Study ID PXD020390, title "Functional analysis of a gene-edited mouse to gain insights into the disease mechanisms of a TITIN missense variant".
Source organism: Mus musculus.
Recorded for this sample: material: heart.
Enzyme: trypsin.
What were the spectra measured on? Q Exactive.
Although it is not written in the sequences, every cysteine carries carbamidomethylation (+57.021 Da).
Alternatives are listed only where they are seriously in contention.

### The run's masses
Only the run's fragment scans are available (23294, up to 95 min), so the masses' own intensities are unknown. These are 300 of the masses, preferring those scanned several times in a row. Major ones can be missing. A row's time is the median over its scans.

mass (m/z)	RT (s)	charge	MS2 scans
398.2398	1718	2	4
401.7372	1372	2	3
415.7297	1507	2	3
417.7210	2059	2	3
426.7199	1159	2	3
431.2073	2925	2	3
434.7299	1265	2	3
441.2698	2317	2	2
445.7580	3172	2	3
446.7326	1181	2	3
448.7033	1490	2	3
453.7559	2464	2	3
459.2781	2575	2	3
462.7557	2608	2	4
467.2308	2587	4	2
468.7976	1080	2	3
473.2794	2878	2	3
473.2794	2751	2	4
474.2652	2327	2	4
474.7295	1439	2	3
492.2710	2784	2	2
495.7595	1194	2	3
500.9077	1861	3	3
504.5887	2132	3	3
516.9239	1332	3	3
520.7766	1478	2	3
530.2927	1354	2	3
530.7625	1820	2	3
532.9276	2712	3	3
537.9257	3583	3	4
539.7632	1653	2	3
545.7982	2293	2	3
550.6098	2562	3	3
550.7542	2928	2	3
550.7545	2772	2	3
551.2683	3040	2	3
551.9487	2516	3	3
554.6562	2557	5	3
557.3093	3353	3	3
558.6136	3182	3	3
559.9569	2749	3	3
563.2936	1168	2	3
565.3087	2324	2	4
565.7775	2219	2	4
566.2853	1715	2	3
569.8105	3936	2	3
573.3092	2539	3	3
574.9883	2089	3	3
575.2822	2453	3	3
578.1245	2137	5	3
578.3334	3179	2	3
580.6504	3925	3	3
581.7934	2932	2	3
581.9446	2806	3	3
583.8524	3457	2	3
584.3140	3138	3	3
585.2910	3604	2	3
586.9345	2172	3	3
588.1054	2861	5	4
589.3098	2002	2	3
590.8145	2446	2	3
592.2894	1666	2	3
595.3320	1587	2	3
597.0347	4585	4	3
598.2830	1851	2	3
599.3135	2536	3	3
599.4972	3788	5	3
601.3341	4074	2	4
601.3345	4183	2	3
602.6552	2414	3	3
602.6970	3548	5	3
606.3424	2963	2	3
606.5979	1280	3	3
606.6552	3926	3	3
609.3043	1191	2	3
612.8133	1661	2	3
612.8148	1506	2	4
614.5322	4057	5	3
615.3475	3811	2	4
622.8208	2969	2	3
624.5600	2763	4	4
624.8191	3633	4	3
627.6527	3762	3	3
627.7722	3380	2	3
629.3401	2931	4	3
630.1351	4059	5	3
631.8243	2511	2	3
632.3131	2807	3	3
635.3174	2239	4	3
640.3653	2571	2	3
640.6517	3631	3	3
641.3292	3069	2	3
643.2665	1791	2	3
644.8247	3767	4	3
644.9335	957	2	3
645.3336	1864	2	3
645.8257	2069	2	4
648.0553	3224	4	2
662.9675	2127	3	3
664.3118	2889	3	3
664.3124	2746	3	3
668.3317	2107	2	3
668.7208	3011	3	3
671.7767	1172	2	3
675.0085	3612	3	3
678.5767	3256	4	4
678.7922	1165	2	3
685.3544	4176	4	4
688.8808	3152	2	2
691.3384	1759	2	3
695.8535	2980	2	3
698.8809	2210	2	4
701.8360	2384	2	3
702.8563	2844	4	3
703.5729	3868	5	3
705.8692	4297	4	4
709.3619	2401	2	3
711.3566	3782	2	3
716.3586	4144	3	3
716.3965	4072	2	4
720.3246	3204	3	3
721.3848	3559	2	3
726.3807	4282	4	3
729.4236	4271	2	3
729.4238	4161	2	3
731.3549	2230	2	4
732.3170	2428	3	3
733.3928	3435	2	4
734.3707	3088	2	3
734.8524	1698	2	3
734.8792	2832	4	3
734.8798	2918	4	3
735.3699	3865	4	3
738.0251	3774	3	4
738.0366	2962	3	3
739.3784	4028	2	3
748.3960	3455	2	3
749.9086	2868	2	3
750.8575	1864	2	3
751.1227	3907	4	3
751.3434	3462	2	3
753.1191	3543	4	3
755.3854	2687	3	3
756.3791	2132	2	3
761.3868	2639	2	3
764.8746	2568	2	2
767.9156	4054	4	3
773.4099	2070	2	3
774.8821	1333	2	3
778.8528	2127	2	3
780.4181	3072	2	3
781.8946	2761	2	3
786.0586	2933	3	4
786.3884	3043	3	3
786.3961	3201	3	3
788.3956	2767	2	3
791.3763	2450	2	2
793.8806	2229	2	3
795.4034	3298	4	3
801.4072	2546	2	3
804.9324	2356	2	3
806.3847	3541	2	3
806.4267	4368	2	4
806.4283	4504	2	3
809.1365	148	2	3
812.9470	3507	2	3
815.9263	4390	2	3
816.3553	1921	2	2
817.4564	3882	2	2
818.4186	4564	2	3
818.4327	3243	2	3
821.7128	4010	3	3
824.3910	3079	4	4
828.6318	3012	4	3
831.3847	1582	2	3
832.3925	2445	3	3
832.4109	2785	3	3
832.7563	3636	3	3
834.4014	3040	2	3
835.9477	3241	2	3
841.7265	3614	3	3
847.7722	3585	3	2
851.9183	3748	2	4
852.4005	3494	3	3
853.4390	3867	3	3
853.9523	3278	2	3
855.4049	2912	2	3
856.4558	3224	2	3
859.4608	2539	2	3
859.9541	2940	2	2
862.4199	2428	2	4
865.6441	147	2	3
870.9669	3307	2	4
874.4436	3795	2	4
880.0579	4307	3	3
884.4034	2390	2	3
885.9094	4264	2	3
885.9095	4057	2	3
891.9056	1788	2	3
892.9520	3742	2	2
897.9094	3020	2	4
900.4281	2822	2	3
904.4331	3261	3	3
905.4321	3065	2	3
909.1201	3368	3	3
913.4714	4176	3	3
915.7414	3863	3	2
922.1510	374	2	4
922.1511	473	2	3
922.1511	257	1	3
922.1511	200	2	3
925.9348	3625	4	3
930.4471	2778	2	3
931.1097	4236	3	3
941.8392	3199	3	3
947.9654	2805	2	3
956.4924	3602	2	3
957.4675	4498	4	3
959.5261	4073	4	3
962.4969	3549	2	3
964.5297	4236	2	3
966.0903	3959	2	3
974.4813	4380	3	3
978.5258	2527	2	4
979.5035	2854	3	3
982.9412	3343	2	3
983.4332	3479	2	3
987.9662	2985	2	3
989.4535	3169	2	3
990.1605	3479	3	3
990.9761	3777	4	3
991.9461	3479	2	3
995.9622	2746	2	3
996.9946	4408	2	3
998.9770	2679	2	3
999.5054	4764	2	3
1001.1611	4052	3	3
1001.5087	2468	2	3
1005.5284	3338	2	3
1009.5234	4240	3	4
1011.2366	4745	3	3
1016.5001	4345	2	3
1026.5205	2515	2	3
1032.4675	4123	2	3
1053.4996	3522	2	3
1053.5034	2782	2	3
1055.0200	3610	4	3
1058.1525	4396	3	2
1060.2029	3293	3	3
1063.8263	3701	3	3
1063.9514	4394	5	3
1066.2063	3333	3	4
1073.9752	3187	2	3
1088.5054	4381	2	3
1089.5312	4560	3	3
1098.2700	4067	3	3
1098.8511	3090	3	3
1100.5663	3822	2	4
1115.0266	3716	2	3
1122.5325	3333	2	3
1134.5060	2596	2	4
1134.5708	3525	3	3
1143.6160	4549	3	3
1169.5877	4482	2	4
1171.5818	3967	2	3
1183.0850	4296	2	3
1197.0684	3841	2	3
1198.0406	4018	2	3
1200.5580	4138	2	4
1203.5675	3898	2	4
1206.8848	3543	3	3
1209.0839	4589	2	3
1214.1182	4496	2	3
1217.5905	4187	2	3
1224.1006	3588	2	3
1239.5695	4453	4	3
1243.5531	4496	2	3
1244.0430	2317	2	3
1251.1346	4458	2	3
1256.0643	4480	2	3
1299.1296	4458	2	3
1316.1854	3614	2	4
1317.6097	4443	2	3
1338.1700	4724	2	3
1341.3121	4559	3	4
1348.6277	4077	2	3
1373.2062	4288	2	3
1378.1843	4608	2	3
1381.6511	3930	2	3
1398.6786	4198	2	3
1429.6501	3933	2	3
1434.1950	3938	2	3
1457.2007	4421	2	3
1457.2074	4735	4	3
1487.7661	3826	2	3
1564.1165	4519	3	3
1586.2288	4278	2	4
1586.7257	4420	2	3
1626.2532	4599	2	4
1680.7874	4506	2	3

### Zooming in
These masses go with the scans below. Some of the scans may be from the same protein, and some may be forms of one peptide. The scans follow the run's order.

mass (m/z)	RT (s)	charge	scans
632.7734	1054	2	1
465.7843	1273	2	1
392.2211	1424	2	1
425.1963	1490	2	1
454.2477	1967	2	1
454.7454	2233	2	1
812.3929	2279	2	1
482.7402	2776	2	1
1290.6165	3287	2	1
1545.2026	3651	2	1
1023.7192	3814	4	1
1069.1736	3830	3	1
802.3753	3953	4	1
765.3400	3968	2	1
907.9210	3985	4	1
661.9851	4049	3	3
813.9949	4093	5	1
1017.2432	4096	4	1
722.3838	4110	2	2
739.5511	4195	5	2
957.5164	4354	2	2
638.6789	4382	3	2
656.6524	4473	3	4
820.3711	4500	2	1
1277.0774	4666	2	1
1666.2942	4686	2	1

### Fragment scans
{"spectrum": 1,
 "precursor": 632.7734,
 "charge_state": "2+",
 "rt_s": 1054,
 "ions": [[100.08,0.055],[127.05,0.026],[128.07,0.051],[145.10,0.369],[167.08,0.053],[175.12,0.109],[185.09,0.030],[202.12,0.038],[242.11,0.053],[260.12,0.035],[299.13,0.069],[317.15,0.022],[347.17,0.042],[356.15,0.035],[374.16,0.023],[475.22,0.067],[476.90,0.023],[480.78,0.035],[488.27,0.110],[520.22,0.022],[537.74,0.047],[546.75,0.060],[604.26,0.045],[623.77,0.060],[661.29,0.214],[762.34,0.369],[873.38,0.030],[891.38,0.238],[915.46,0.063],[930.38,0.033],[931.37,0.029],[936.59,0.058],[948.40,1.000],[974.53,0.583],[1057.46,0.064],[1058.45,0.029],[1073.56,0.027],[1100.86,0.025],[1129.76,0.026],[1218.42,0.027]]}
Fragment assignments:
- y8, 948.40
- y7, 762.34
- y1, 175.12
- b2-H2O, 299.13
- a3, 475.22
- parent-H2O²⁺, 623.77
- b8, 930.38
- y8-NH3, 931.37
Candidates, best first: {"RCWNGQGACR": "80%", "another sequence or form": "20%"}
Source protein: Beta-defensin 25 (Defb25, Q30KN8), if the peptide is right

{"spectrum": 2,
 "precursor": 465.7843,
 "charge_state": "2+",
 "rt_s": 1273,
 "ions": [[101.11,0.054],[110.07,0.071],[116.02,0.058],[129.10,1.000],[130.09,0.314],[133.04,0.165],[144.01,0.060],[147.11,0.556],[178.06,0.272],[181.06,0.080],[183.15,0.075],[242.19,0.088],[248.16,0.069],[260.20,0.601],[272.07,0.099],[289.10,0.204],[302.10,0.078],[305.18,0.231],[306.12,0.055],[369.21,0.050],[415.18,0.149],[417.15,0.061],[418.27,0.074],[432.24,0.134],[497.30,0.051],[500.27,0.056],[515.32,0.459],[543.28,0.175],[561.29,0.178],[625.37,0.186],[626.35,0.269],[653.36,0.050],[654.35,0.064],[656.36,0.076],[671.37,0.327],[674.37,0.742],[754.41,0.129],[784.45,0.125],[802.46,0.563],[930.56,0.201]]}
Fragment assignments:
- y1-H2O, 129.10
- y6, 674.37
- y2, 260.20
- y7, 802.46
- y1, 147.11
- b6, 671.37
- y1-NH3, 130.09
- parent, 930.56
- y5, 561.29
- y5-H2O, 543.28
- internal LEGD, 415.18
- y4, 432.24
- b7, 784.45
- y2-H2O, 242.19
- internal EGD, 302.10
- y6-H2O, 656.36
- b6-NH3, 654.35
- a1, 101.11
- b6-H2O, 653.36
Candidates, best first: {"KKLEGDLK": "99%"}
Source protein: Myosin-11 (Myh11, O08638)
Looks chimeric with: CQQPIGTK (2+), giving y2 248.16, b2 289.10, y3 305.18, b3 417.15, y4 418.27, y5 515.32

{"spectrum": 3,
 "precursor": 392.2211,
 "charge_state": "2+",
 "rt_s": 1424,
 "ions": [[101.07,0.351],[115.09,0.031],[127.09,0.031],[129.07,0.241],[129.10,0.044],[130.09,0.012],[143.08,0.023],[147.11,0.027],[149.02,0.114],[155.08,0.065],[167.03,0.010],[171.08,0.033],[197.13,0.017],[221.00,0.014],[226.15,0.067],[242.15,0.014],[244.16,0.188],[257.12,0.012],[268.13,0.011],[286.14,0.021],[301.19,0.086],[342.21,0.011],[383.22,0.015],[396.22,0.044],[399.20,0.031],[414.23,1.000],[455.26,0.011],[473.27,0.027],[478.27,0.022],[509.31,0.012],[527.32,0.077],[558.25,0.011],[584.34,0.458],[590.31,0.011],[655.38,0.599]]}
Fragment assignments:
- y6, 655.38
- a1, 101.07
- y2, 244.16
- a3, 301.19
- y2-H2O, 226.15
- y1-H2O, 129.10
- y1, 147.11
- parent-H2O²⁺, 383.22
- b2, 242.15
- y1-NH3, 130.09
- y4, 455.26
Candidates, best first: {"QLSNPPK": "98%"}
Source protein: Pro-epidermal growth factor (Egf, P01132)

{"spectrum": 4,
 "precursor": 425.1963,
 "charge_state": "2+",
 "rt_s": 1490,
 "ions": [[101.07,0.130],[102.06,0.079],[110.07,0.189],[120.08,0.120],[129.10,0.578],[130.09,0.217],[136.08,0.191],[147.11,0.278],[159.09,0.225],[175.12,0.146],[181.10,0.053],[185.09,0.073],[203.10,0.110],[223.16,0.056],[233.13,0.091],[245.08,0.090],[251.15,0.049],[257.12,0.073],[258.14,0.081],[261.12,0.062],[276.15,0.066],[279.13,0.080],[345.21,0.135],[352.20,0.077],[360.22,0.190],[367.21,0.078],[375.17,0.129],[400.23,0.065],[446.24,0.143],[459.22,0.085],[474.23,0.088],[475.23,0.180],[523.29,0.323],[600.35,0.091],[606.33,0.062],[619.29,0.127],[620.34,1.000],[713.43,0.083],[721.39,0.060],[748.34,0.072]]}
Fragment assignments:
- y1-H2O, 129.10
- y1, 147.11
- y1-NH3, 130.09
- y5, 619.29
- a2, 203.10
- y2-H2O, 258.14
- imm(E), 102.06
- y6, 748.34
- y2, 276.15
Candidates, best first: {"TEDEVEK": "98%"}
Source protein: Myosin light chain 3 (Myl3, P09542) (or a close relative)

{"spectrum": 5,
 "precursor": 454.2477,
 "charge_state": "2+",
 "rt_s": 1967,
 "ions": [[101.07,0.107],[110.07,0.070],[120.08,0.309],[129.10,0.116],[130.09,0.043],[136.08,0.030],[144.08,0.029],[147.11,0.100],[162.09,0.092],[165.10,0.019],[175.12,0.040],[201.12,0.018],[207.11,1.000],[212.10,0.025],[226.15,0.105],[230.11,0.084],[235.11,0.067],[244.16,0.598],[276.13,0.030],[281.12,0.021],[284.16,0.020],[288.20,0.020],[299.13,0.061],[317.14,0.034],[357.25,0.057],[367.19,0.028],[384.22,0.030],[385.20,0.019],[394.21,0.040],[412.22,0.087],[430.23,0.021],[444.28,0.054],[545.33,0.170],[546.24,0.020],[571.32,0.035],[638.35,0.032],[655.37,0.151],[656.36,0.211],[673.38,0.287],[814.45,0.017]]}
Fragment assignments:
- a2, 207.11
- y2, 244.16
- imm(F), 120.08
- y6, 673.38
- y6-NH3, 656.36
- y5, 545.33
- y6-H2O, 655.37
- y1-H2O, 129.10
- imm(Q), 101.07
- y2-H2O, 226.15
- y1, 147.11
- internal QT, 230.11
- b2, 235.11
- internal QTS-H2O, 299.13
- y3, 357.25
- y4, 444.28
- y1-NH3, 130.09
- internal QTS, 317.14
- internal FQ, 276.13
- internal QT-H2O, 212.10
- internal QTSL, 430.23
- internal SL, 201.12
Candidates, best first: {"SFQTSLPK": "99%"}
Source protein: Carnitine O-palmitoyltransferase 1, muscle isoform (Cpt1b, Q924X2)

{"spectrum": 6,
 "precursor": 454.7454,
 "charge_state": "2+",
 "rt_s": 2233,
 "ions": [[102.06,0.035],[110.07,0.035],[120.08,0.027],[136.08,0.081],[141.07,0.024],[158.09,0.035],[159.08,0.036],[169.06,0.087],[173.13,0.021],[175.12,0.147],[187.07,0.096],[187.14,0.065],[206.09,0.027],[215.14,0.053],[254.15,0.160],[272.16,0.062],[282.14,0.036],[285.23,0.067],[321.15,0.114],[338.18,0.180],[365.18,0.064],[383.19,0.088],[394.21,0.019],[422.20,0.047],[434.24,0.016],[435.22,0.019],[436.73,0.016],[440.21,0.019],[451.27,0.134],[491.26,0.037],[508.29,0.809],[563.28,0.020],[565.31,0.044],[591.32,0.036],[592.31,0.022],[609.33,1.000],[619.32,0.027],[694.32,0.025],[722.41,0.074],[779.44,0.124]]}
Fragment assignments:
- y5, 609.33
- y4, 508.29
- y2, 338.18
- y1, 175.12
- y3, 451.27
- y7, 779.44
- y2-NH3, 321.15
- b2, 187.07
- b4-H2O, 383.19
- b2-H2O, 169.06
- imm(Y), 136.08
- y6, 722.41
- internal IT-CO, 187.14
- a3, 272.16
- internal IT, 215.14
- y4-NH3, 491.26
- y5-H2O, 591.32
- a2, 159.08
- b3-H2O, 282.14
- a1, 102.06
- y1-NH3, 158.09
- y5-NH3, 592.31
- b5-H2O, 440.21
- internal TGLY, 435.22
- y3-NH3, 434.24
Candidates, best first: {"EGITGLYR": "99%"}
Source protein: Mitochondrial carnitine/acylcarnitine carrier protein (Slc25a20, Q9Z2Z6) (or a close relative)

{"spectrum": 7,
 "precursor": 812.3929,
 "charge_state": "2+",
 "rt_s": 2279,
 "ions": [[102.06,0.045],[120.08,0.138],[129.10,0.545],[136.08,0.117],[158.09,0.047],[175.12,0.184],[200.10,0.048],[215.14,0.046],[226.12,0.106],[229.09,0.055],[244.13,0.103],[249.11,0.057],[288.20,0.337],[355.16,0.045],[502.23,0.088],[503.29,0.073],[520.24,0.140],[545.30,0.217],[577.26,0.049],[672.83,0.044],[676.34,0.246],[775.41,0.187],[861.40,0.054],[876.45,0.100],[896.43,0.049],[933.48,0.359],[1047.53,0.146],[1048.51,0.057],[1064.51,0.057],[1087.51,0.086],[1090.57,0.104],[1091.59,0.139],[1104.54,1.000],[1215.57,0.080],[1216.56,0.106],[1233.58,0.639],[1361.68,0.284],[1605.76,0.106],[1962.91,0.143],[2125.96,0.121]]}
Fragment assignments:
- y11, 1104.54
- y12, 1233.58
- y9, 933.48
- y2, 288.20
- y13, 1361.68
- y6, 676.34
- y5, 545.30
- y7, 775.41
- y1, 175.12
- y10, 1047.53
- b4, 520.24
- imm(F), 120.08
- y12-NH3, 1216.56
- internal DK, 244.13
- y8, 876.45
- b4-H2O, 502.23
- y11-NH3, 1087.51
- y12-H2O, 1215.57
- internal GNG, 229.09
- b5, 577.26
- y1-NH3, 158.09
- imm(E), 102.06
- y13-NH3²⁺, 672.83
Candidates, best first: {"FDKEGNGTVMGAELR": "90%", "FDKEGNGTVMGAEIR": "10%"}
I/L variants: identical fragment masses.
Source protein: Myosin light chain 3 (Myl3, P09542) (or a close relative)

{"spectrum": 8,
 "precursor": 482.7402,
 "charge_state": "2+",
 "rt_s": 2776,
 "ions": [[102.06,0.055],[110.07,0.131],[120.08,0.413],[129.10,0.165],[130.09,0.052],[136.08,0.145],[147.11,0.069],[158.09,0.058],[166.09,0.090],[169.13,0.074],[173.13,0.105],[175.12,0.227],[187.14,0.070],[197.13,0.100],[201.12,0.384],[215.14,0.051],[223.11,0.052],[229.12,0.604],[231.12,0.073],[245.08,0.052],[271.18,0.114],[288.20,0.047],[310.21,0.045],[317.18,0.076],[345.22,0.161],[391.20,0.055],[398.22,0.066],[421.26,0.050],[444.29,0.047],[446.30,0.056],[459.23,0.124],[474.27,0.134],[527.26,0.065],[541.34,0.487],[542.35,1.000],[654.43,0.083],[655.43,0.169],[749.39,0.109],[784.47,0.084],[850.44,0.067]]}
Fragment assignments:
- imm(F), 120.08
- y1, 175.12
- y3, 345.22
- y4, 474.27
- y1-NH3, 158.09
- a1, 102.06
- b2, 245.08
Candidates, best first: {"EDFVEAVR": "95%"}
Source protein: Ankyrin repeat and BTB/POZ domain-containing protein 1 (Abtb1, Q99LJ2)

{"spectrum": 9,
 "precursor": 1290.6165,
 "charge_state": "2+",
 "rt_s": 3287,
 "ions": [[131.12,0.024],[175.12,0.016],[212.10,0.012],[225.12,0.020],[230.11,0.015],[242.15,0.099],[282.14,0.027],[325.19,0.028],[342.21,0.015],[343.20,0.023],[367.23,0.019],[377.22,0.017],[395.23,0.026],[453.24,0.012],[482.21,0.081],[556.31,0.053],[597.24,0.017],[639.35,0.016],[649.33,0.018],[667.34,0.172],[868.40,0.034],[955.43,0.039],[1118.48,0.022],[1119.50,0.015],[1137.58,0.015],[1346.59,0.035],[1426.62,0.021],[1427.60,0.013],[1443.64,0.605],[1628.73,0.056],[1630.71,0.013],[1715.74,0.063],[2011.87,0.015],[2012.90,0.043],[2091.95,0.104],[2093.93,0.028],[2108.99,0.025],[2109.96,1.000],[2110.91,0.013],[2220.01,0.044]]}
Fragment assignments:
- y19, 2109.96
- y12, 1443.64
- y19-H2O, 2091.95
- b2, 242.15
- y3, 482.21
- y15, 1715.74
- y14, 1628.73
- y20-H2O, 2220.01
- y18, 2012.90
- y8, 955.43
- y11, 1346.59
- y7, 868.40
- b3-H2O, 325.19
- internal PPS, 282.14
- internal PPSL, 395.23
- b3, 343.20
- y9, 1118.48
- y12-NH3, 1426.62
- b2-NH3, 225.12
- y4, 597.24
- y1, 175.12
- y20²⁺, 1119.50
- b11, 1137.58
- internal QT, 230.11
- internal QT-H2O, 212.10
- b4-H2O, 453.24
Candidates, best first: {"LQTQPPSLSGQPPMYSGTLDCFR": "99%"}
Source protein: Mitochondrial carnitine/acylcarnitine carrier protein (Slc25a20, Q9Z2Z6)

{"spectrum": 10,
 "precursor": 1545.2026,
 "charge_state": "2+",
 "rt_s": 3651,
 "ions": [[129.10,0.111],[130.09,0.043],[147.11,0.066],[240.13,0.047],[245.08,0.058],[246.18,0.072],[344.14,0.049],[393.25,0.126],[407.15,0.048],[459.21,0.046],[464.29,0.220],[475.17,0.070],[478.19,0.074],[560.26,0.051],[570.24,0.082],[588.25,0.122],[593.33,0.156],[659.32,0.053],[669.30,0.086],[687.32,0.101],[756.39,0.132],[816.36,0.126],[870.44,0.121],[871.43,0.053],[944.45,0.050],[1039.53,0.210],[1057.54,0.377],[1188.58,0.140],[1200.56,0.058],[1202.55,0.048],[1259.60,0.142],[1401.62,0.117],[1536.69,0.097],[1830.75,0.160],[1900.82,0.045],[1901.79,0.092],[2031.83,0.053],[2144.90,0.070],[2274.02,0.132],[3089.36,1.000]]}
Fragment assignments:
- b9, 1057.54
- y4, 464.29
- b9-H2O, 1039.53
- y5, 593.33
- b11, 1259.60
- b10, 1188.58
- y20, 2274.02
- y6, 756.39
- b7, 816.36
- y3, 393.25
- b5, 588.25
- y7, 870.44
- y12, 1401.62
- y1-H2O, 129.10
- b6, 687.32
- parent-NH3²⁺, 1536.69
- b6-H2O, 669.30
- b5-H2O, 570.24
- internal NYEA, 478.19
- y2, 246.18
- internal TEDE, 475.17
- y1, 147.11
- internal ED, 245.08
- y10, 1200.56
- a6, 659.32
- a5, 560.26
- b8, 944.45
- internal DEV, 344.14
- internal NYE, 407.15
- b4, 459.21
- y1-NH3, 130.09
Candidates, best first: {"LTEDEVEKLMAGQEDSNGCINYEAFVK": "99%"}
Source protein: Myosin light chain 3 (Myl3, P09542)

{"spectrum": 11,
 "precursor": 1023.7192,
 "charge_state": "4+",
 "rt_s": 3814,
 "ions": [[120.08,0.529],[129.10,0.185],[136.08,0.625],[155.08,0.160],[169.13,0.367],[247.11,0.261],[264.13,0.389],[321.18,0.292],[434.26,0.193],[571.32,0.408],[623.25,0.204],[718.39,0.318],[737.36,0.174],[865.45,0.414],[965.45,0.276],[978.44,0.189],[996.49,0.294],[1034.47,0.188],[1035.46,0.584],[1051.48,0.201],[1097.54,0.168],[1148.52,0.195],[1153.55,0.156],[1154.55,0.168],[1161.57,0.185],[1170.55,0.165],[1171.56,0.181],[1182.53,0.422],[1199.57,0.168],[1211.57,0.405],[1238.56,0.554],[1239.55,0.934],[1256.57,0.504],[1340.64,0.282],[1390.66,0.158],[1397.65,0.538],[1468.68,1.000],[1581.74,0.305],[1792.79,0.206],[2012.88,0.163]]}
Fragment assignments:
- y13, 1468.68
- b13-NH3, 1239.55
- imm(Y), 136.08
- b11-NH3, 1035.46
- b13-H2O, 1238.56
- y12, 1397.65
- imm(F), 120.08
- b13, 1256.57
- b12-NH3, 1182.53
- y7, 865.45
- y5, 571.32
- y10, 1211.57
- a2, 264.13
- y6, 718.39
- y14, 1581.74
- y8, 996.49
- y3, 321.18
- y11, 1340.64
- b19-H2O, 1792.79
- b5-NH3, 623.25
- y19-NH3²⁺, 1051.48
- y4, 434.26
- b10-NH3, 978.44
- b11-H2O, 1034.47
- y1-H2O, 129.10
- a12, 1171.56
- y9, 1097.54
- b12, 1199.57
- b21-H2O, 2012.88
- internal GP, 155.08
Candidates, best first: {"QYPNHLGAGGGFGPVADDGYGVSYMIAGENTMFFHISSK": "90%"}
Source protein: Carnitine O-palmitoyltransferase 1, muscle isoform (Cpt1b, Q924X2)

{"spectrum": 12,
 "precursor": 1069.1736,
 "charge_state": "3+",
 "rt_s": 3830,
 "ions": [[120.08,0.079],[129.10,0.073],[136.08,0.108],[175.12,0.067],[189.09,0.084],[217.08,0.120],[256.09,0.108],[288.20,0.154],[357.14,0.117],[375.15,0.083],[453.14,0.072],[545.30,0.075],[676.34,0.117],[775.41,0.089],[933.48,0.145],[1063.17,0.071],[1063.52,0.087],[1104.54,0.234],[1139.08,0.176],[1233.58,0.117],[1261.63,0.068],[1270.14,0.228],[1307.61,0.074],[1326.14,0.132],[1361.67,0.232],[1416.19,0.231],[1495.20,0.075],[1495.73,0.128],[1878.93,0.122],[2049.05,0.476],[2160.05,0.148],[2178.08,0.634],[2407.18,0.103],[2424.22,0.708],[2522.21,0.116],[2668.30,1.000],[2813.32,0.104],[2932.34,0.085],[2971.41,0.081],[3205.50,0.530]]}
Relative to scan 7, this peptide measures about 1581.73 Da heavier. Shared peaks include scan 7's y2, y5, y6, y7, y9, y11, y12 and y13.
Fragment assignments:
- y24, 2668.30
- y22, 2424.22
- y20, 2178.08
- parent, 3205.50
- y19, 2049.05
- y11, 1104.54
- y13, 1361.67
- y25²⁺, 1416.19
- y23²⁺, 1270.14
- y21²⁺, 1139.08
- y2, 288.20
- y20-H2O, 2160.05
- y9, 933.48
- y24-NH3²⁺, 1326.14
- y17, 1878.93
- b2, 217.08
- y6, 676.34
- b4-H2O, 357.14
- y12, 1233.58
- y23-NH3, 2522.21
- b3-H2O, 256.09
- imm(Y), 136.08
- y25-H2O, 2813.32
- y22-NH3, 2407.18
- y7, 775.41
- a2, 189.09
- b4, 375.15
- y27-H2O, 2971.41
- imm(F), 120.08
- y5, 545.30
- y27²⁺, 1495.20
- parent-H2O³⁺, 1063.17
- y23-NH3²⁺, 1261.63
- y1, 175.12
Candidates, best first: {"DTGTYEDFVEGLRVFDKEGNGTVMGAELR": "99%"}
Source protein: Myosin light chain 3 (Myl3, P09542)

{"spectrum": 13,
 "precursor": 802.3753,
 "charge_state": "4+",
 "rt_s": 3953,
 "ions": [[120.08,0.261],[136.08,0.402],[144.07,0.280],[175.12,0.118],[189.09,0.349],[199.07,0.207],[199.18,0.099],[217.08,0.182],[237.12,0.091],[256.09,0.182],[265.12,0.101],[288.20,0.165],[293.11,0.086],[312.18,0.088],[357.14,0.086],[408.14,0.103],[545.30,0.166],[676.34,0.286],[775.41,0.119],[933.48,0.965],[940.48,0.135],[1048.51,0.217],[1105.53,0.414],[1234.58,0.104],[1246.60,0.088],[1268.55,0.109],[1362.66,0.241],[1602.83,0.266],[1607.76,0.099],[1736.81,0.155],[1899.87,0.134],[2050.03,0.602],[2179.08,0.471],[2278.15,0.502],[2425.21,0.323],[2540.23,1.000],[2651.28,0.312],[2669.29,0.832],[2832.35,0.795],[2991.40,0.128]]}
Compared with scan 12, this peptide measures about 0.97 Da heavier. Shared peaks include scan 12's b2, y1, y2, y5, y6, y7 and y9. Shifted by that mass: scan 12's y11 to 1105.53, y12 to 1234.58, y13 to 1362.66, y19 to 2050.03, y20 to 2179.08.
Fragment assignments:
- y23, 2540.23
- y9, 933.48
- y24, 2669.29
- y25, 2832.35
- y19, 2050.03
- y21, 2278.15
- y20, 2179.08
- y11, 1105.53
- imm(Y), 136.08
- a2, 189.09
- y22, 2425.21
- y24-H2O, 2651.28
- y6, 676.34
- imm(F), 120.08
- y13, 1362.66
- y10, 1048.51
- b2-H2O, 199.07
- b2, 217.08
- b3-H2O, 256.09
- y5, 545.30
- y2, 288.20
- y7, 775.41
- y1, 175.12
- y12, 1234.58
- internal YED, 408.14
- internal TY, 265.12
- internal TY-CO, 237.12
- b4-H2O, 357.14
- internal YE, 293.11
Candidates, best first: {"DTGTYEDFVEGLRVFDKEGN(deam)GTVMGAELR": "99%"}
Source protein: Myosin light chain 3 (Myl3, P09542)

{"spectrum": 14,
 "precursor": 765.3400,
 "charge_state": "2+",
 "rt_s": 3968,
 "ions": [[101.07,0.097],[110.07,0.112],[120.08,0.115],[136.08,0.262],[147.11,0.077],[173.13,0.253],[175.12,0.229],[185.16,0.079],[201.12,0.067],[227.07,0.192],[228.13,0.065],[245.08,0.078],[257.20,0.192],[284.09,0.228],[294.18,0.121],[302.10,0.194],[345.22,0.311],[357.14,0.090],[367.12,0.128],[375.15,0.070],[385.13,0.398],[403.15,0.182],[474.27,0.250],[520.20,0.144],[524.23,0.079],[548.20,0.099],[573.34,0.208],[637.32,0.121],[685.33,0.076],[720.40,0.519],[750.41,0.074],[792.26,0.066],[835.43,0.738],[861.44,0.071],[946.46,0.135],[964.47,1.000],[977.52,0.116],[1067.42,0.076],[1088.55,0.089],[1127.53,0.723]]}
Fragment assignments:
- y8, 964.47
- y7, 835.43
- y9, 1127.53
- y6, 720.40
- b4-H2O, 385.13
- y3, 345.22
- imm(Y), 136.08
- y4, 474.27
- y1, 175.12
- b3-H2O, 284.09
- y5, 573.34
- b3, 302.10
- b2-H2O, 227.07
- b4, 403.15
- y8-H2O, 946.46
- imm(F), 120.08
- b5-H2O, 548.20
- b2, 245.08
- a4, 375.15
- b7-H2O, 792.26
Candidates, best first: {"(fo)-DTGTYEDFVEGLR": "90%"}
Source protein: Myosin light chain 3 (Myl3, P09542)

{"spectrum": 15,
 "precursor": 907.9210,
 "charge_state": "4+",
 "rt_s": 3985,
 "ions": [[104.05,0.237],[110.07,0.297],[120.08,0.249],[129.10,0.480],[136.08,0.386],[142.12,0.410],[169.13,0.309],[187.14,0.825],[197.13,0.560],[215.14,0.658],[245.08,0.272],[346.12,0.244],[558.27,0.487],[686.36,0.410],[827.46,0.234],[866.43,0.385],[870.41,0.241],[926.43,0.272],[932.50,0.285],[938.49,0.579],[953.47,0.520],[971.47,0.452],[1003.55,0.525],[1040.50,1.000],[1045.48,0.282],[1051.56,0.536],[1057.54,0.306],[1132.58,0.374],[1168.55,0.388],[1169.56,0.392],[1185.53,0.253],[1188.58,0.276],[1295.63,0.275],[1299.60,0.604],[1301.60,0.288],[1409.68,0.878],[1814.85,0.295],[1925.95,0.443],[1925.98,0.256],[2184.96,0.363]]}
Against scan 10, this peptide measures about 539.26 Da heavier. Shared peaks include scan 10's b9 and b10. Moved by the same mass: scan 10's y1 to 686.36 (y6 here), y3 to 932.50 (y8 here), y4 to 1003.55 (y9 here), y5 to 1132.58 (y10 here), y7 to 1409.68 (y12 here).
Fragment assignments:
- y12, 1409.68
- a2, 187.14
- b2, 215.14
- b12-NH3, 1299.60
- b2-H2O, 197.13
- y9, 1003.55
- y5, 558.27
- y6, 686.36
- imm(Y), 136.08
- y10, 1132.58
- y19, 2184.96
- b9, 1057.54
- imm(H), 110.07
- y8, 932.50
- b10, 1188.58
- internal ED, 245.08
- y21²⁺, 1185.53
- imm(F), 120.08
- internal TED, 346.12
- y15²⁺, 870.41
- imm(M), 104.05
Candidates, best first: {"LTEDEVEKLMAGQEDSNGCINYEAFVKHIMAS": "90%"}
Source protein: Myosin light chain 3 (Myl3, P09542)

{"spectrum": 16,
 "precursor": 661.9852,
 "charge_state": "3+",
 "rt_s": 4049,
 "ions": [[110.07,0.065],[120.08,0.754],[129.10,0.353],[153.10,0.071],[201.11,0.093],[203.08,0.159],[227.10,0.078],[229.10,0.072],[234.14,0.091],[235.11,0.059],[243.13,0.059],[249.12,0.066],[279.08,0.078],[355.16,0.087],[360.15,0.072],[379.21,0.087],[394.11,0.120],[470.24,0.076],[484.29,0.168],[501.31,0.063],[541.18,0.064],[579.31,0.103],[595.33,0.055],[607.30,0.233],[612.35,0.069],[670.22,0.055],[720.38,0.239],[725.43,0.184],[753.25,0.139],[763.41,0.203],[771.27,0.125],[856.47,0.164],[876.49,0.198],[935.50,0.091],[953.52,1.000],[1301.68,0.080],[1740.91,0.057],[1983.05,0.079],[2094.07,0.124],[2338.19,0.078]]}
Fragment assignments:
- y8, 953.52
- imm(F), 120.08
- y1-H2O, 129.10
- internal PMLQHI, 720.38
- internal PMLQH, 607.30
- y6, 725.43
- y4, 484.29
- y7, 856.47
- b6-H2O, 753.25
- b6, 771.27
- b3, 394.11
- internal PM-CO, 201.11
- y2, 234.14
- internal LQH, 379.21
- b2, 279.08
- internal PMLQ, 470.24
- internal PM, 229.10
- y5, 612.35
- internal TF, 249.12
- imm(H), 110.07
- b4, 541.18
- b5, 670.22
Candidates, best first: {"M(ox)MDFETFLPMLQHISK": "70%", "MM(ox)DFETFLPMLQHISK": "30%"}
Positional isomers that this scan does not fully resolve.
Source protein: Myosin light chain 3 (Myl3, P09542)

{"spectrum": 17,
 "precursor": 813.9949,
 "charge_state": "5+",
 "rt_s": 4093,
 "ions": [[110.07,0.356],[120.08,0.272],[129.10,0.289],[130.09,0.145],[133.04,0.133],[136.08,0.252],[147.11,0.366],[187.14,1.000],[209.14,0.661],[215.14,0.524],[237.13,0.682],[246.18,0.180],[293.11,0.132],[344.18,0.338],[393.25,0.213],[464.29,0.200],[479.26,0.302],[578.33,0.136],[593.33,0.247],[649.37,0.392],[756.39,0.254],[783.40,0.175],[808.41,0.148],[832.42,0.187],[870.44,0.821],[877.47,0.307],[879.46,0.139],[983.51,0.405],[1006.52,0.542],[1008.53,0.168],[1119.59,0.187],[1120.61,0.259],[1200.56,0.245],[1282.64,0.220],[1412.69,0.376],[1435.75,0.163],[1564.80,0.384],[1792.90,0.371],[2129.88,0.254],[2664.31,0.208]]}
Compared with scan 10, the neutral mass is about 976.55 Da heavier. Recurring here: scan 10's y1, y2, y3, y4, y5, y6, y7 and y10. Moved by the same mass: that scan's b4 to 1435.75 (b13 here), b5 to 1564.80 (b14 here), b7 to 1792.90 (b16 here).
Fragment assignments:
- internal TL-CO, 187.14
- y7, 870.44
- b2, 237.13
- a2, 209.14
- internal TL, 215.14
- y8, 983.51
- b14, 1564.80
- b16, 1792.90
- y1, 147.11
- imm(H), 110.07
- internal LTE, 344.18
- b13³⁺, 479.26
- y1-H2O, 129.10
- imm(F), 120.08
- y6, 756.39
- imm(Y), 136.08
- y5, 593.33
- y10, 1200.56
- y3, 393.25
- y4, 464.29
- b15²⁺, 832.42
- y2, 246.18
- b18-H2O²⁺, 1008.53
- b13, 1435.75
- y1-NH3, 130.09
- imm(C(cam)), 133.04
- internal YE, 293.11
Candidates, best first: {"HVLATLGERLTEDEVEKLMAGQEDSNGCINYEAFVK": "90%"}
Source protein: Myosin light chain 3 (Myl3, P09542)

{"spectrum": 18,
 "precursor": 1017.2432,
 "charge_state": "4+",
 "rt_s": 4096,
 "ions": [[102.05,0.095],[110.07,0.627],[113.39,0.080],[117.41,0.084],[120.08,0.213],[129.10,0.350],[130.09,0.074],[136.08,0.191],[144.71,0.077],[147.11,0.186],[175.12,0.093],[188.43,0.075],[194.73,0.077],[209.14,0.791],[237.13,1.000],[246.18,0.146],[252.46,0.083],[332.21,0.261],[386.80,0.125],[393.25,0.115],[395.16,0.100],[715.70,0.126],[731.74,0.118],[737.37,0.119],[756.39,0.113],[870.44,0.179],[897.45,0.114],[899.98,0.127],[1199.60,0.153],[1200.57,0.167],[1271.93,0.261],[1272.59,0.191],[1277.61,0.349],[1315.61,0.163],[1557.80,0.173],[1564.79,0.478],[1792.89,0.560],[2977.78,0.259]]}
Same neutral mass as scan 17, at another charge and at about the same time. Shared peaks include that scan's b14, b16, y1, y2, y3, y6, y7 and y10.
Fragment assignments:
- b2, 237.13
- a2, 209.14
- imm(H), 110.07
- b16, 1792.89
- b14, 1564.79
- y1-H2O, 129.10
- b3-H2O, 332.21
- imm(F), 120.08
- imm(Y), 136.08
- y1, 147.11
- y7, 870.44
- y10, 1200.57
- y2, 246.18
- y3, 393.25
- y6, 756.39
- imm(E), 102.05
- y1-NH3, 130.09
Candidates, best first: {"HVLATLGERLTEDEVEKLMAGQEDSNGCINYEAFVK": "90%"}
Source protein: Myosin light chain 3 (Myl3, P09542)

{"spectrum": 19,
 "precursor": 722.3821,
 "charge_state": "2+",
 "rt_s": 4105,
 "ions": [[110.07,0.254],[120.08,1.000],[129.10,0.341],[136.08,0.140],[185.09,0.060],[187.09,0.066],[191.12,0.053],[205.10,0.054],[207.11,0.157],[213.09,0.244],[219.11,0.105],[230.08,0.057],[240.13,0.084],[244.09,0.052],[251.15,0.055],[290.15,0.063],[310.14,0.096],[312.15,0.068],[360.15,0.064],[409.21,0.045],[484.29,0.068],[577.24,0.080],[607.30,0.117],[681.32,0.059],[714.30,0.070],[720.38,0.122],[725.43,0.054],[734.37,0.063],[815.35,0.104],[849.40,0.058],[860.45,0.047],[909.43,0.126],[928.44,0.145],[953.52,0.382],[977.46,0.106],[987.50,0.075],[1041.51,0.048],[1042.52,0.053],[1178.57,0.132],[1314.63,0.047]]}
Fragment assignments:
- imm(F), 120.08
- y8, 953.52
- y1-H2O, 129.10
- imm(H), 110.07
- b2-H2O, 213.09
- internal PMLQHI, 720.38
- internal PMLQH, 607.30
- y4, 484.29
- b3-H2O, 360.15
- internal HI, 251.15
- y6, 725.43
Candidates, best first: {"ETFLPMLQHISK": "70%", "another sequence or form": "30%"}
Source protein: Myosin light chain 3 (Myl3, P09542), if the peptide is right

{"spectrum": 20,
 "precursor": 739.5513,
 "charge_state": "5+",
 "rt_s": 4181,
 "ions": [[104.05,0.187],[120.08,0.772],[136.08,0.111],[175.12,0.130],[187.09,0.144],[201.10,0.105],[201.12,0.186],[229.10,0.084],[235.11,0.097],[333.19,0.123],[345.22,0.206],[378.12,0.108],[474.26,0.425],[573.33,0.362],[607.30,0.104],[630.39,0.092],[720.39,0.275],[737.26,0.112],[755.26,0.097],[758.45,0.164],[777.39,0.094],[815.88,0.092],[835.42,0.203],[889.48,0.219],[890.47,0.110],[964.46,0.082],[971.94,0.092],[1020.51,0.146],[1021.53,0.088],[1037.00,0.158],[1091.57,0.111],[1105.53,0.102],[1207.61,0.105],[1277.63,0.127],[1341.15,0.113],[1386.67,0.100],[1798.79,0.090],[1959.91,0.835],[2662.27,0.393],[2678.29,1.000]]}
Relative to scan 14, the neutral mass is about 2164.05 Da heavier. The peaks in common include that scan's y1, y3, y4, y5, y6, y7 and y8.
Fragment assignments:
- y17, 1959.91
- imm(F), 120.08
- y4, 474.26
- y23-NH3, 2662.27
- y5, 573.33
- y6, 720.39
- y3, 345.22
- y7, 835.42
- imm(M), 104.05
- internal IS, 201.12
- y18²⁺, 1037.00
- y1, 175.12
- b6-H2O, 737.26
- imm(Y), 136.08
- b3, 378.12
- internal PM-CO, 201.10
- y19²⁺, 1105.53
- y12, 1386.67
- b6, 755.26
- y17-NH3²⁺, 971.94
- internal PM, 229.10
- y8, 964.46
Candidates, best first: {"MMDFETFLPMLQHISKN(deam)KDTGTYEDFVEGLR": "65%", "another sequence or form": "35%"}
Source protein: Myosin light chain 3 (Myl3, P09542), if the peptide is right

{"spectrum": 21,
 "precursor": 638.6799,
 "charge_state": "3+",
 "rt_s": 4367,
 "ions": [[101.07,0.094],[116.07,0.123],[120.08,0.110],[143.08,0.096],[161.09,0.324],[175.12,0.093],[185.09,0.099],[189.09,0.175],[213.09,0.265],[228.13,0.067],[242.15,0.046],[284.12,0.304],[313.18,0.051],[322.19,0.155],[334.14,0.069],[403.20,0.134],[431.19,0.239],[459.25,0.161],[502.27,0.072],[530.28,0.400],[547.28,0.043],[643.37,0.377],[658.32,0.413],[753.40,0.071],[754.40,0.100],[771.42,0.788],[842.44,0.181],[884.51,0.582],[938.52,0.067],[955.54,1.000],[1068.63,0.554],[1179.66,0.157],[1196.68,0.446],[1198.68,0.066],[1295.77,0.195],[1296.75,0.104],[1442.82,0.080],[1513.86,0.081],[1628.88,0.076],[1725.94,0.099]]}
Fragment assignments:
- y8, 955.54
- y6, 771.42
- y7, 884.51
- y9, 1068.63
- y10, 1196.68
- internal PDAFVQ, 658.32
- y4, 530.28
- y5, 643.37
- a2, 161.09
- internal PDA, 284.12
- internal PD, 213.09
- internal PDAF, 431.19
- y11, 1295.77
- b2, 189.09
- y3, 459.25
- y10-NH3, 1179.66
- y2, 322.19
- imm(F), 120.08
- y6-NH3, 754.40
- internal SP, 185.09
- y15, 1725.94
- imm(Q), 101.07
- y1, 175.12
- y13, 1513.86
- y12, 1442.82
- y14, 1628.88
- internal DAF, 334.14
- y8-NH3, 938.52
- internal VQ, 228.13
- internal QIA, 313.18
- internal QI, 242.15
Candidates, best first: {"TSPDAFVQIALQLAHFR": "99%"}
Source protein: Carnitine O-palmitoyltransferase 1, muscle isoform (Cpt1b, Q924X2)

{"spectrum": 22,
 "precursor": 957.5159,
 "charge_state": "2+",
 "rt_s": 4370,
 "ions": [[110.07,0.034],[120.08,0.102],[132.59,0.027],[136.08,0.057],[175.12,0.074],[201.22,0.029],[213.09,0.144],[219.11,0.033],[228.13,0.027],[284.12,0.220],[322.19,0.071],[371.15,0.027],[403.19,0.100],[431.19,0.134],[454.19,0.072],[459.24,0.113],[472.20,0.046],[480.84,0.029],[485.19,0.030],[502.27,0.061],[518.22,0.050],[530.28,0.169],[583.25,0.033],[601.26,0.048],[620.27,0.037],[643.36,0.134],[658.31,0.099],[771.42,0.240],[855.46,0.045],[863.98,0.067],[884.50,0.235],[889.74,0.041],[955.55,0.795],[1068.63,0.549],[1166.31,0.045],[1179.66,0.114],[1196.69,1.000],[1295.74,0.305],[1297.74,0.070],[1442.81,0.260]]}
The same neutral mass as scan 21, in a different charge state and at about the same time. Shared peaks include scan 21's y5, y6, y7, y8, y9, y10, y11 and y12.
Fragment assignments:
- y10, 1196.69
- y8, 955.55
- y9, 1068.63
- y11, 1295.74
- y12, 1442.81
- y6, 771.42
- y7, 884.50
- internal PDA, 284.12
- y4, 530.28
- internal PD, 213.09
- internal PDAF, 431.19
- y5, 643.36
- y10-NH3, 1179.66
- y3, 459.24
- imm(F), 120.08
- internal PDAFVQ, 658.31
- y1, 175.12
- b5-H2O, 454.19
- y2, 322.19
- b6-H2O, 601.26
- b5, 472.20
- imm(H), 110.07
- internal AF, 219.11
- internal SPDA, 371.15
- internal VQ, 228.13
Candidates, best first: {"TSPDAFVQIALQLAHFR": "99%"}
Source protein: Carnitine O-palmitoyltransferase 1, muscle isoform (Cpt1b, Q924X2)

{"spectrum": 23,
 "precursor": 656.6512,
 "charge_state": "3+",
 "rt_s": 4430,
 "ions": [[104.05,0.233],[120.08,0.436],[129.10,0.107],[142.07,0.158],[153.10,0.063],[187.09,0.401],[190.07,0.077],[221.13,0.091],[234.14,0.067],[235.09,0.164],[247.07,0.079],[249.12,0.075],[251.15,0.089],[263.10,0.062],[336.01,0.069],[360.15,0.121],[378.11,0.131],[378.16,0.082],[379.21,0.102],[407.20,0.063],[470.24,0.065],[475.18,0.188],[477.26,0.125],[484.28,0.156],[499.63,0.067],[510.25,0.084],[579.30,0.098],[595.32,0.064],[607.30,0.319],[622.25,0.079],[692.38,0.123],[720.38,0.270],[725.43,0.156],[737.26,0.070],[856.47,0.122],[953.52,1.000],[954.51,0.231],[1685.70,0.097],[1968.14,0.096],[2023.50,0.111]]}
Fragment assignments:
- y8, 953.52
- imm(F), 120.08
- internal PMLQH, 607.30
- internal PMLQHI, 720.38
- imm(M), 104.05
- a2, 235.09
- y4, 484.28
- y6, 725.43
- b3, 378.11
- y8²⁺, 477.26
- y7, 856.47
- y1-H2O, 129.10
- internal LQH, 379.21
- internal TF-CO, 221.13
- internal HI, 251.15
- internal MLQH, 510.25
- internal MD, 247.07
- internal TF, 249.12
- b6-H2O, 737.26
- y2, 234.14
- internal PMLQ, 470.24
- y5-NH3, 595.32
- internal DF, 263.10
Candidates, best first: {"MMDFETFLPMLQHISK": "90%"}
Source protein: Myosin light chain 3 (Myl3, P09542)

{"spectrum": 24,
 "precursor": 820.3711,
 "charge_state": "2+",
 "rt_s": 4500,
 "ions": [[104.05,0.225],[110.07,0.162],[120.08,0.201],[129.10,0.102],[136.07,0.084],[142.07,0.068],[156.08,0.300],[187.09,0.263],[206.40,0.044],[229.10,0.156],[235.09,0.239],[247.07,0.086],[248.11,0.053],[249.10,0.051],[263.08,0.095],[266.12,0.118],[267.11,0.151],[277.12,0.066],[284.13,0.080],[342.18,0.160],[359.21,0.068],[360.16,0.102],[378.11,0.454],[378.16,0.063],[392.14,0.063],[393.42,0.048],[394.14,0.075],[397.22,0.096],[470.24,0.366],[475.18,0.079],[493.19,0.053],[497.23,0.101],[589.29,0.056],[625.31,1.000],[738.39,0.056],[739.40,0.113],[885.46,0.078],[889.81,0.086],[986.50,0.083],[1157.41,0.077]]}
Compared with scan 23, the neutral mass is about 328.20 Da lighter. The peaks in common include scan 23's b3. Shifted by that mass: that scan's y4 to 156.08 (y1 here), y6 to 397.22 (y3 here), y8 to 625.31 (y5 here).
Fragment assignments:
- y5, 625.31
- b3, 378.11
- internal PMLQ, 470.24
- y1, 156.08
- imm(M), 104.05
- imm(F), 120.08
- imm(H), 110.07
- internal LPM, 342.18
- internal PM, 229.10
- y2-NH3, 267.11
- y2-H2O, 266.12
- internal FET-H2O, 360.16
- y3, 397.22
- b2, 263.08
- internal MD, 247.07
- y8, 986.50
- y2, 284.13
- y7, 885.46
- internal MDF, 394.14
- internal FE, 277.12
- internal DFE, 392.14
- internal FET, 378.16
- y6, 738.39
- internal DFET, 493.19
Candidates, best first: {"MMDFETFLPMLQH": "99%"}
Source protein: Myosin light chain 3 (Myl3, P09542)

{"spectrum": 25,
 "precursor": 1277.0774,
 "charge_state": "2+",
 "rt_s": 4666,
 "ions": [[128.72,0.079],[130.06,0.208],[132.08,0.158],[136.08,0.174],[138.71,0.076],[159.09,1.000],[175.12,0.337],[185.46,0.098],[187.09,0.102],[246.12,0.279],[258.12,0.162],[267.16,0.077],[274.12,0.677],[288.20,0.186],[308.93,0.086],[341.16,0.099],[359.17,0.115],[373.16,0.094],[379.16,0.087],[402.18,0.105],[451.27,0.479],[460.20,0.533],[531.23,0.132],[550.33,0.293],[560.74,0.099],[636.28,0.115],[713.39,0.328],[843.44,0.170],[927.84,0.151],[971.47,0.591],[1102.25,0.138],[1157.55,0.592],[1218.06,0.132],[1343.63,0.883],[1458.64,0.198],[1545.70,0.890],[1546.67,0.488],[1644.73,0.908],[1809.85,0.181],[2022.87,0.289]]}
Fragment assignments:
- imm(W), 159.09
- y11, 1545.70
- y9, 1343.63
- b2, 274.12
- y8, 1157.55
- y7, 971.47
- b3, 460.20
- y3, 451.27
- y1, 175.12
- y5, 713.39
- y4, 550.33
- a2, 246.12
- y10, 1458.64
- y2, 288.20
- imm(Y), 136.08
- internal WA, 258.12
- b4, 531.23
- internal WAT, 359.17
- internal WAT-H2O, 341.16
- internal WW, 373.16
- internal TNY, 379.16
Candidates, best first: {"SWWATNYVSDWWEEYVYLR": "99%"}
Source protein: Carnitine O-palmitoyltransferase 1, muscle isoform (Cpt1b, Q924X2)

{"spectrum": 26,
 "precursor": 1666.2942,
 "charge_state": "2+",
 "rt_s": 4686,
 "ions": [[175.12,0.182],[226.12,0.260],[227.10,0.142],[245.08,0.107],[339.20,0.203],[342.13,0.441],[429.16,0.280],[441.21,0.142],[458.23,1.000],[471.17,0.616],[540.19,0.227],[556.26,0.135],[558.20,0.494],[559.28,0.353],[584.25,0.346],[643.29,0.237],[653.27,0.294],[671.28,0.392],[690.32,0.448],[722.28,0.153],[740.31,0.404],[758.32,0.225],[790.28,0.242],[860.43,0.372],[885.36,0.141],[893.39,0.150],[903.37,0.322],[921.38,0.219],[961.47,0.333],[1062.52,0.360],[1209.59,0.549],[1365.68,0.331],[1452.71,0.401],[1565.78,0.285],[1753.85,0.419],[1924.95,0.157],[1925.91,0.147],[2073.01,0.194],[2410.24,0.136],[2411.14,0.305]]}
Fragment assignments:
- y4, 458.23
- internal PEDE, 471.17
- y11, 1209.59
- b5, 558.20
- y6, 690.32
- internal PED, 342.13
- y17, 1753.85
- b7-H2O, 740.31
- y14, 1452.71
- b6, 671.28
- y8, 860.43
- y10, 1062.52
- y5, 559.28
- internal PEDEL, 584.25
- y9, 961.47
- y13, 1365.68
- b8-H2O, 903.37
- b6-H2O, 653.27
- y15, 1565.78
- b4, 429.16
- internal PQ, 226.12
- a6, 643.29
- b5-H2O, 540.19
- b7, 758.32
- b8, 921.38
- internal PQL, 339.20
- y20, 2073.01
- y1, 175.12
- a8, 893.39
- y4-NH3, 441.21
- internal PE, 227.10
- internal ED, 245.08
Candidates, best first: {"SPEDELSYPQLFTAGMLSGVFTTGIMTPGER": "99%"}
Source protein: Mitochondrial carnitine/acylcarnitine carrier protein (Slc25a20, Q9Z2Z6)

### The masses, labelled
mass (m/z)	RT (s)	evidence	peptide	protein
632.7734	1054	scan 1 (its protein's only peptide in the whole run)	RCWNGQGACR (uncertain)	Defb25, if the peptide is right (rests on one peptide)
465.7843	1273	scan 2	KKLEGDLK	Myh11
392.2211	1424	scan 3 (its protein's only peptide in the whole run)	QLSNPPK	Egf (rests on one peptide)
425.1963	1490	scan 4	TEDEVEK	Myl3 (or a close relative)
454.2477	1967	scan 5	SFQTSLPK	Cpt1b
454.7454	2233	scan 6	EGITGLYR	Slc25a20 (or a close relative)
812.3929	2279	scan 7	FDKEGNGTVMGAELR	Myl3 (or a close relative)
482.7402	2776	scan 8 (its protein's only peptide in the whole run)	EDFVEAVR	Abtb1 (rests on one peptide)
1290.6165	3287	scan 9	LQTQPPSLSGQPPMYSGTLDCFR	Slc25a20
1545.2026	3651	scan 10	LTEDEVEKLMAGQEDSNGCINYEAFVK	Myl3
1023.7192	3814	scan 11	QYPNHLGAGGGFGPVADDGYGVSYMIAGENTMFFHISSK	Cpt1b
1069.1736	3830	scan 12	DTGTYEDFVEGLRVFDKEGNGTVMGAELR	Myl3
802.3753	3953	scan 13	DTGTYEDFVEGLRVFDKEGN(deam)GTVMGAELR	Myl3
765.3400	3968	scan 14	(fo)-DTGTYEDFVEGLR	Myl3
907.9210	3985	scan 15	LTEDEVEKLMAGQEDSNGCINYEAFVKHIMAS	Myl3
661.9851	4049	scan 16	M(ox)MDFETFLPMLQHISK (site uncertain)	Myl3
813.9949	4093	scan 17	HVLATLGERLTEDEVEKLMAGQEDSNGCINYEAFVK	Myl3
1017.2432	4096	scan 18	HVLATLGERLTEDEVEKLMAGQEDSNGCINYEAFVK	Myl3
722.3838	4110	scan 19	ETFLPMLQHISK (uncertain)	Myl3, if the peptide is right
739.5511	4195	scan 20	MMDFETFLPMLQHISKN(deam)KDTGTYEDFVEGLR (uncertain)	Myl3, if the peptide is right
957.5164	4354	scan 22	TSPDAFVQIALQLAHFR	Cpt1b
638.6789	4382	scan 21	TSPDAFVQIALQLAHFR	Cpt1b
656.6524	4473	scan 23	MMDFETFLPMLQHISK	Myl3
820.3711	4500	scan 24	MMDFETFLPMLQH	Myl3
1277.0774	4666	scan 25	SWWATNYVSDWWEEYVYLR	Cpt1b
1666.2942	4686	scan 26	SPEDELSYPQLFTAGMLSGVFTTGIMTPGER	Slc25a20

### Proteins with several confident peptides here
- Scans 4, 7, 10, 12, 13, 14, 15, 16, 17, 18, 23 and 24: 9 peptides of Myosin light chain 3 (Myl3, P09542). These scans cover residues 117-132 and 135-204 of its 204 residues. 2 of the peptides could also come from a close relative. Scans 19 and 20 may belong here too.
- Scans 5, 11, 21, 22 and 25: 4 peptides of Carnitine O-palmitoyltransferase 1, muscle isoform (Cpt1b, Q924X2). These scans cover residues 168-175, 227-245, 564-580 and 701-739 of its 772 residues.
- Scans 6, 9 and 26: 3 peptides of Mitochondrial carnitine/acylcarnitine carrier protein (Slc25a20, Q9Z2Z6). These scans cover residues 38-60, 66-73 and 103-133 of its 301 residues. 1 of the peptides could also come from a close relative.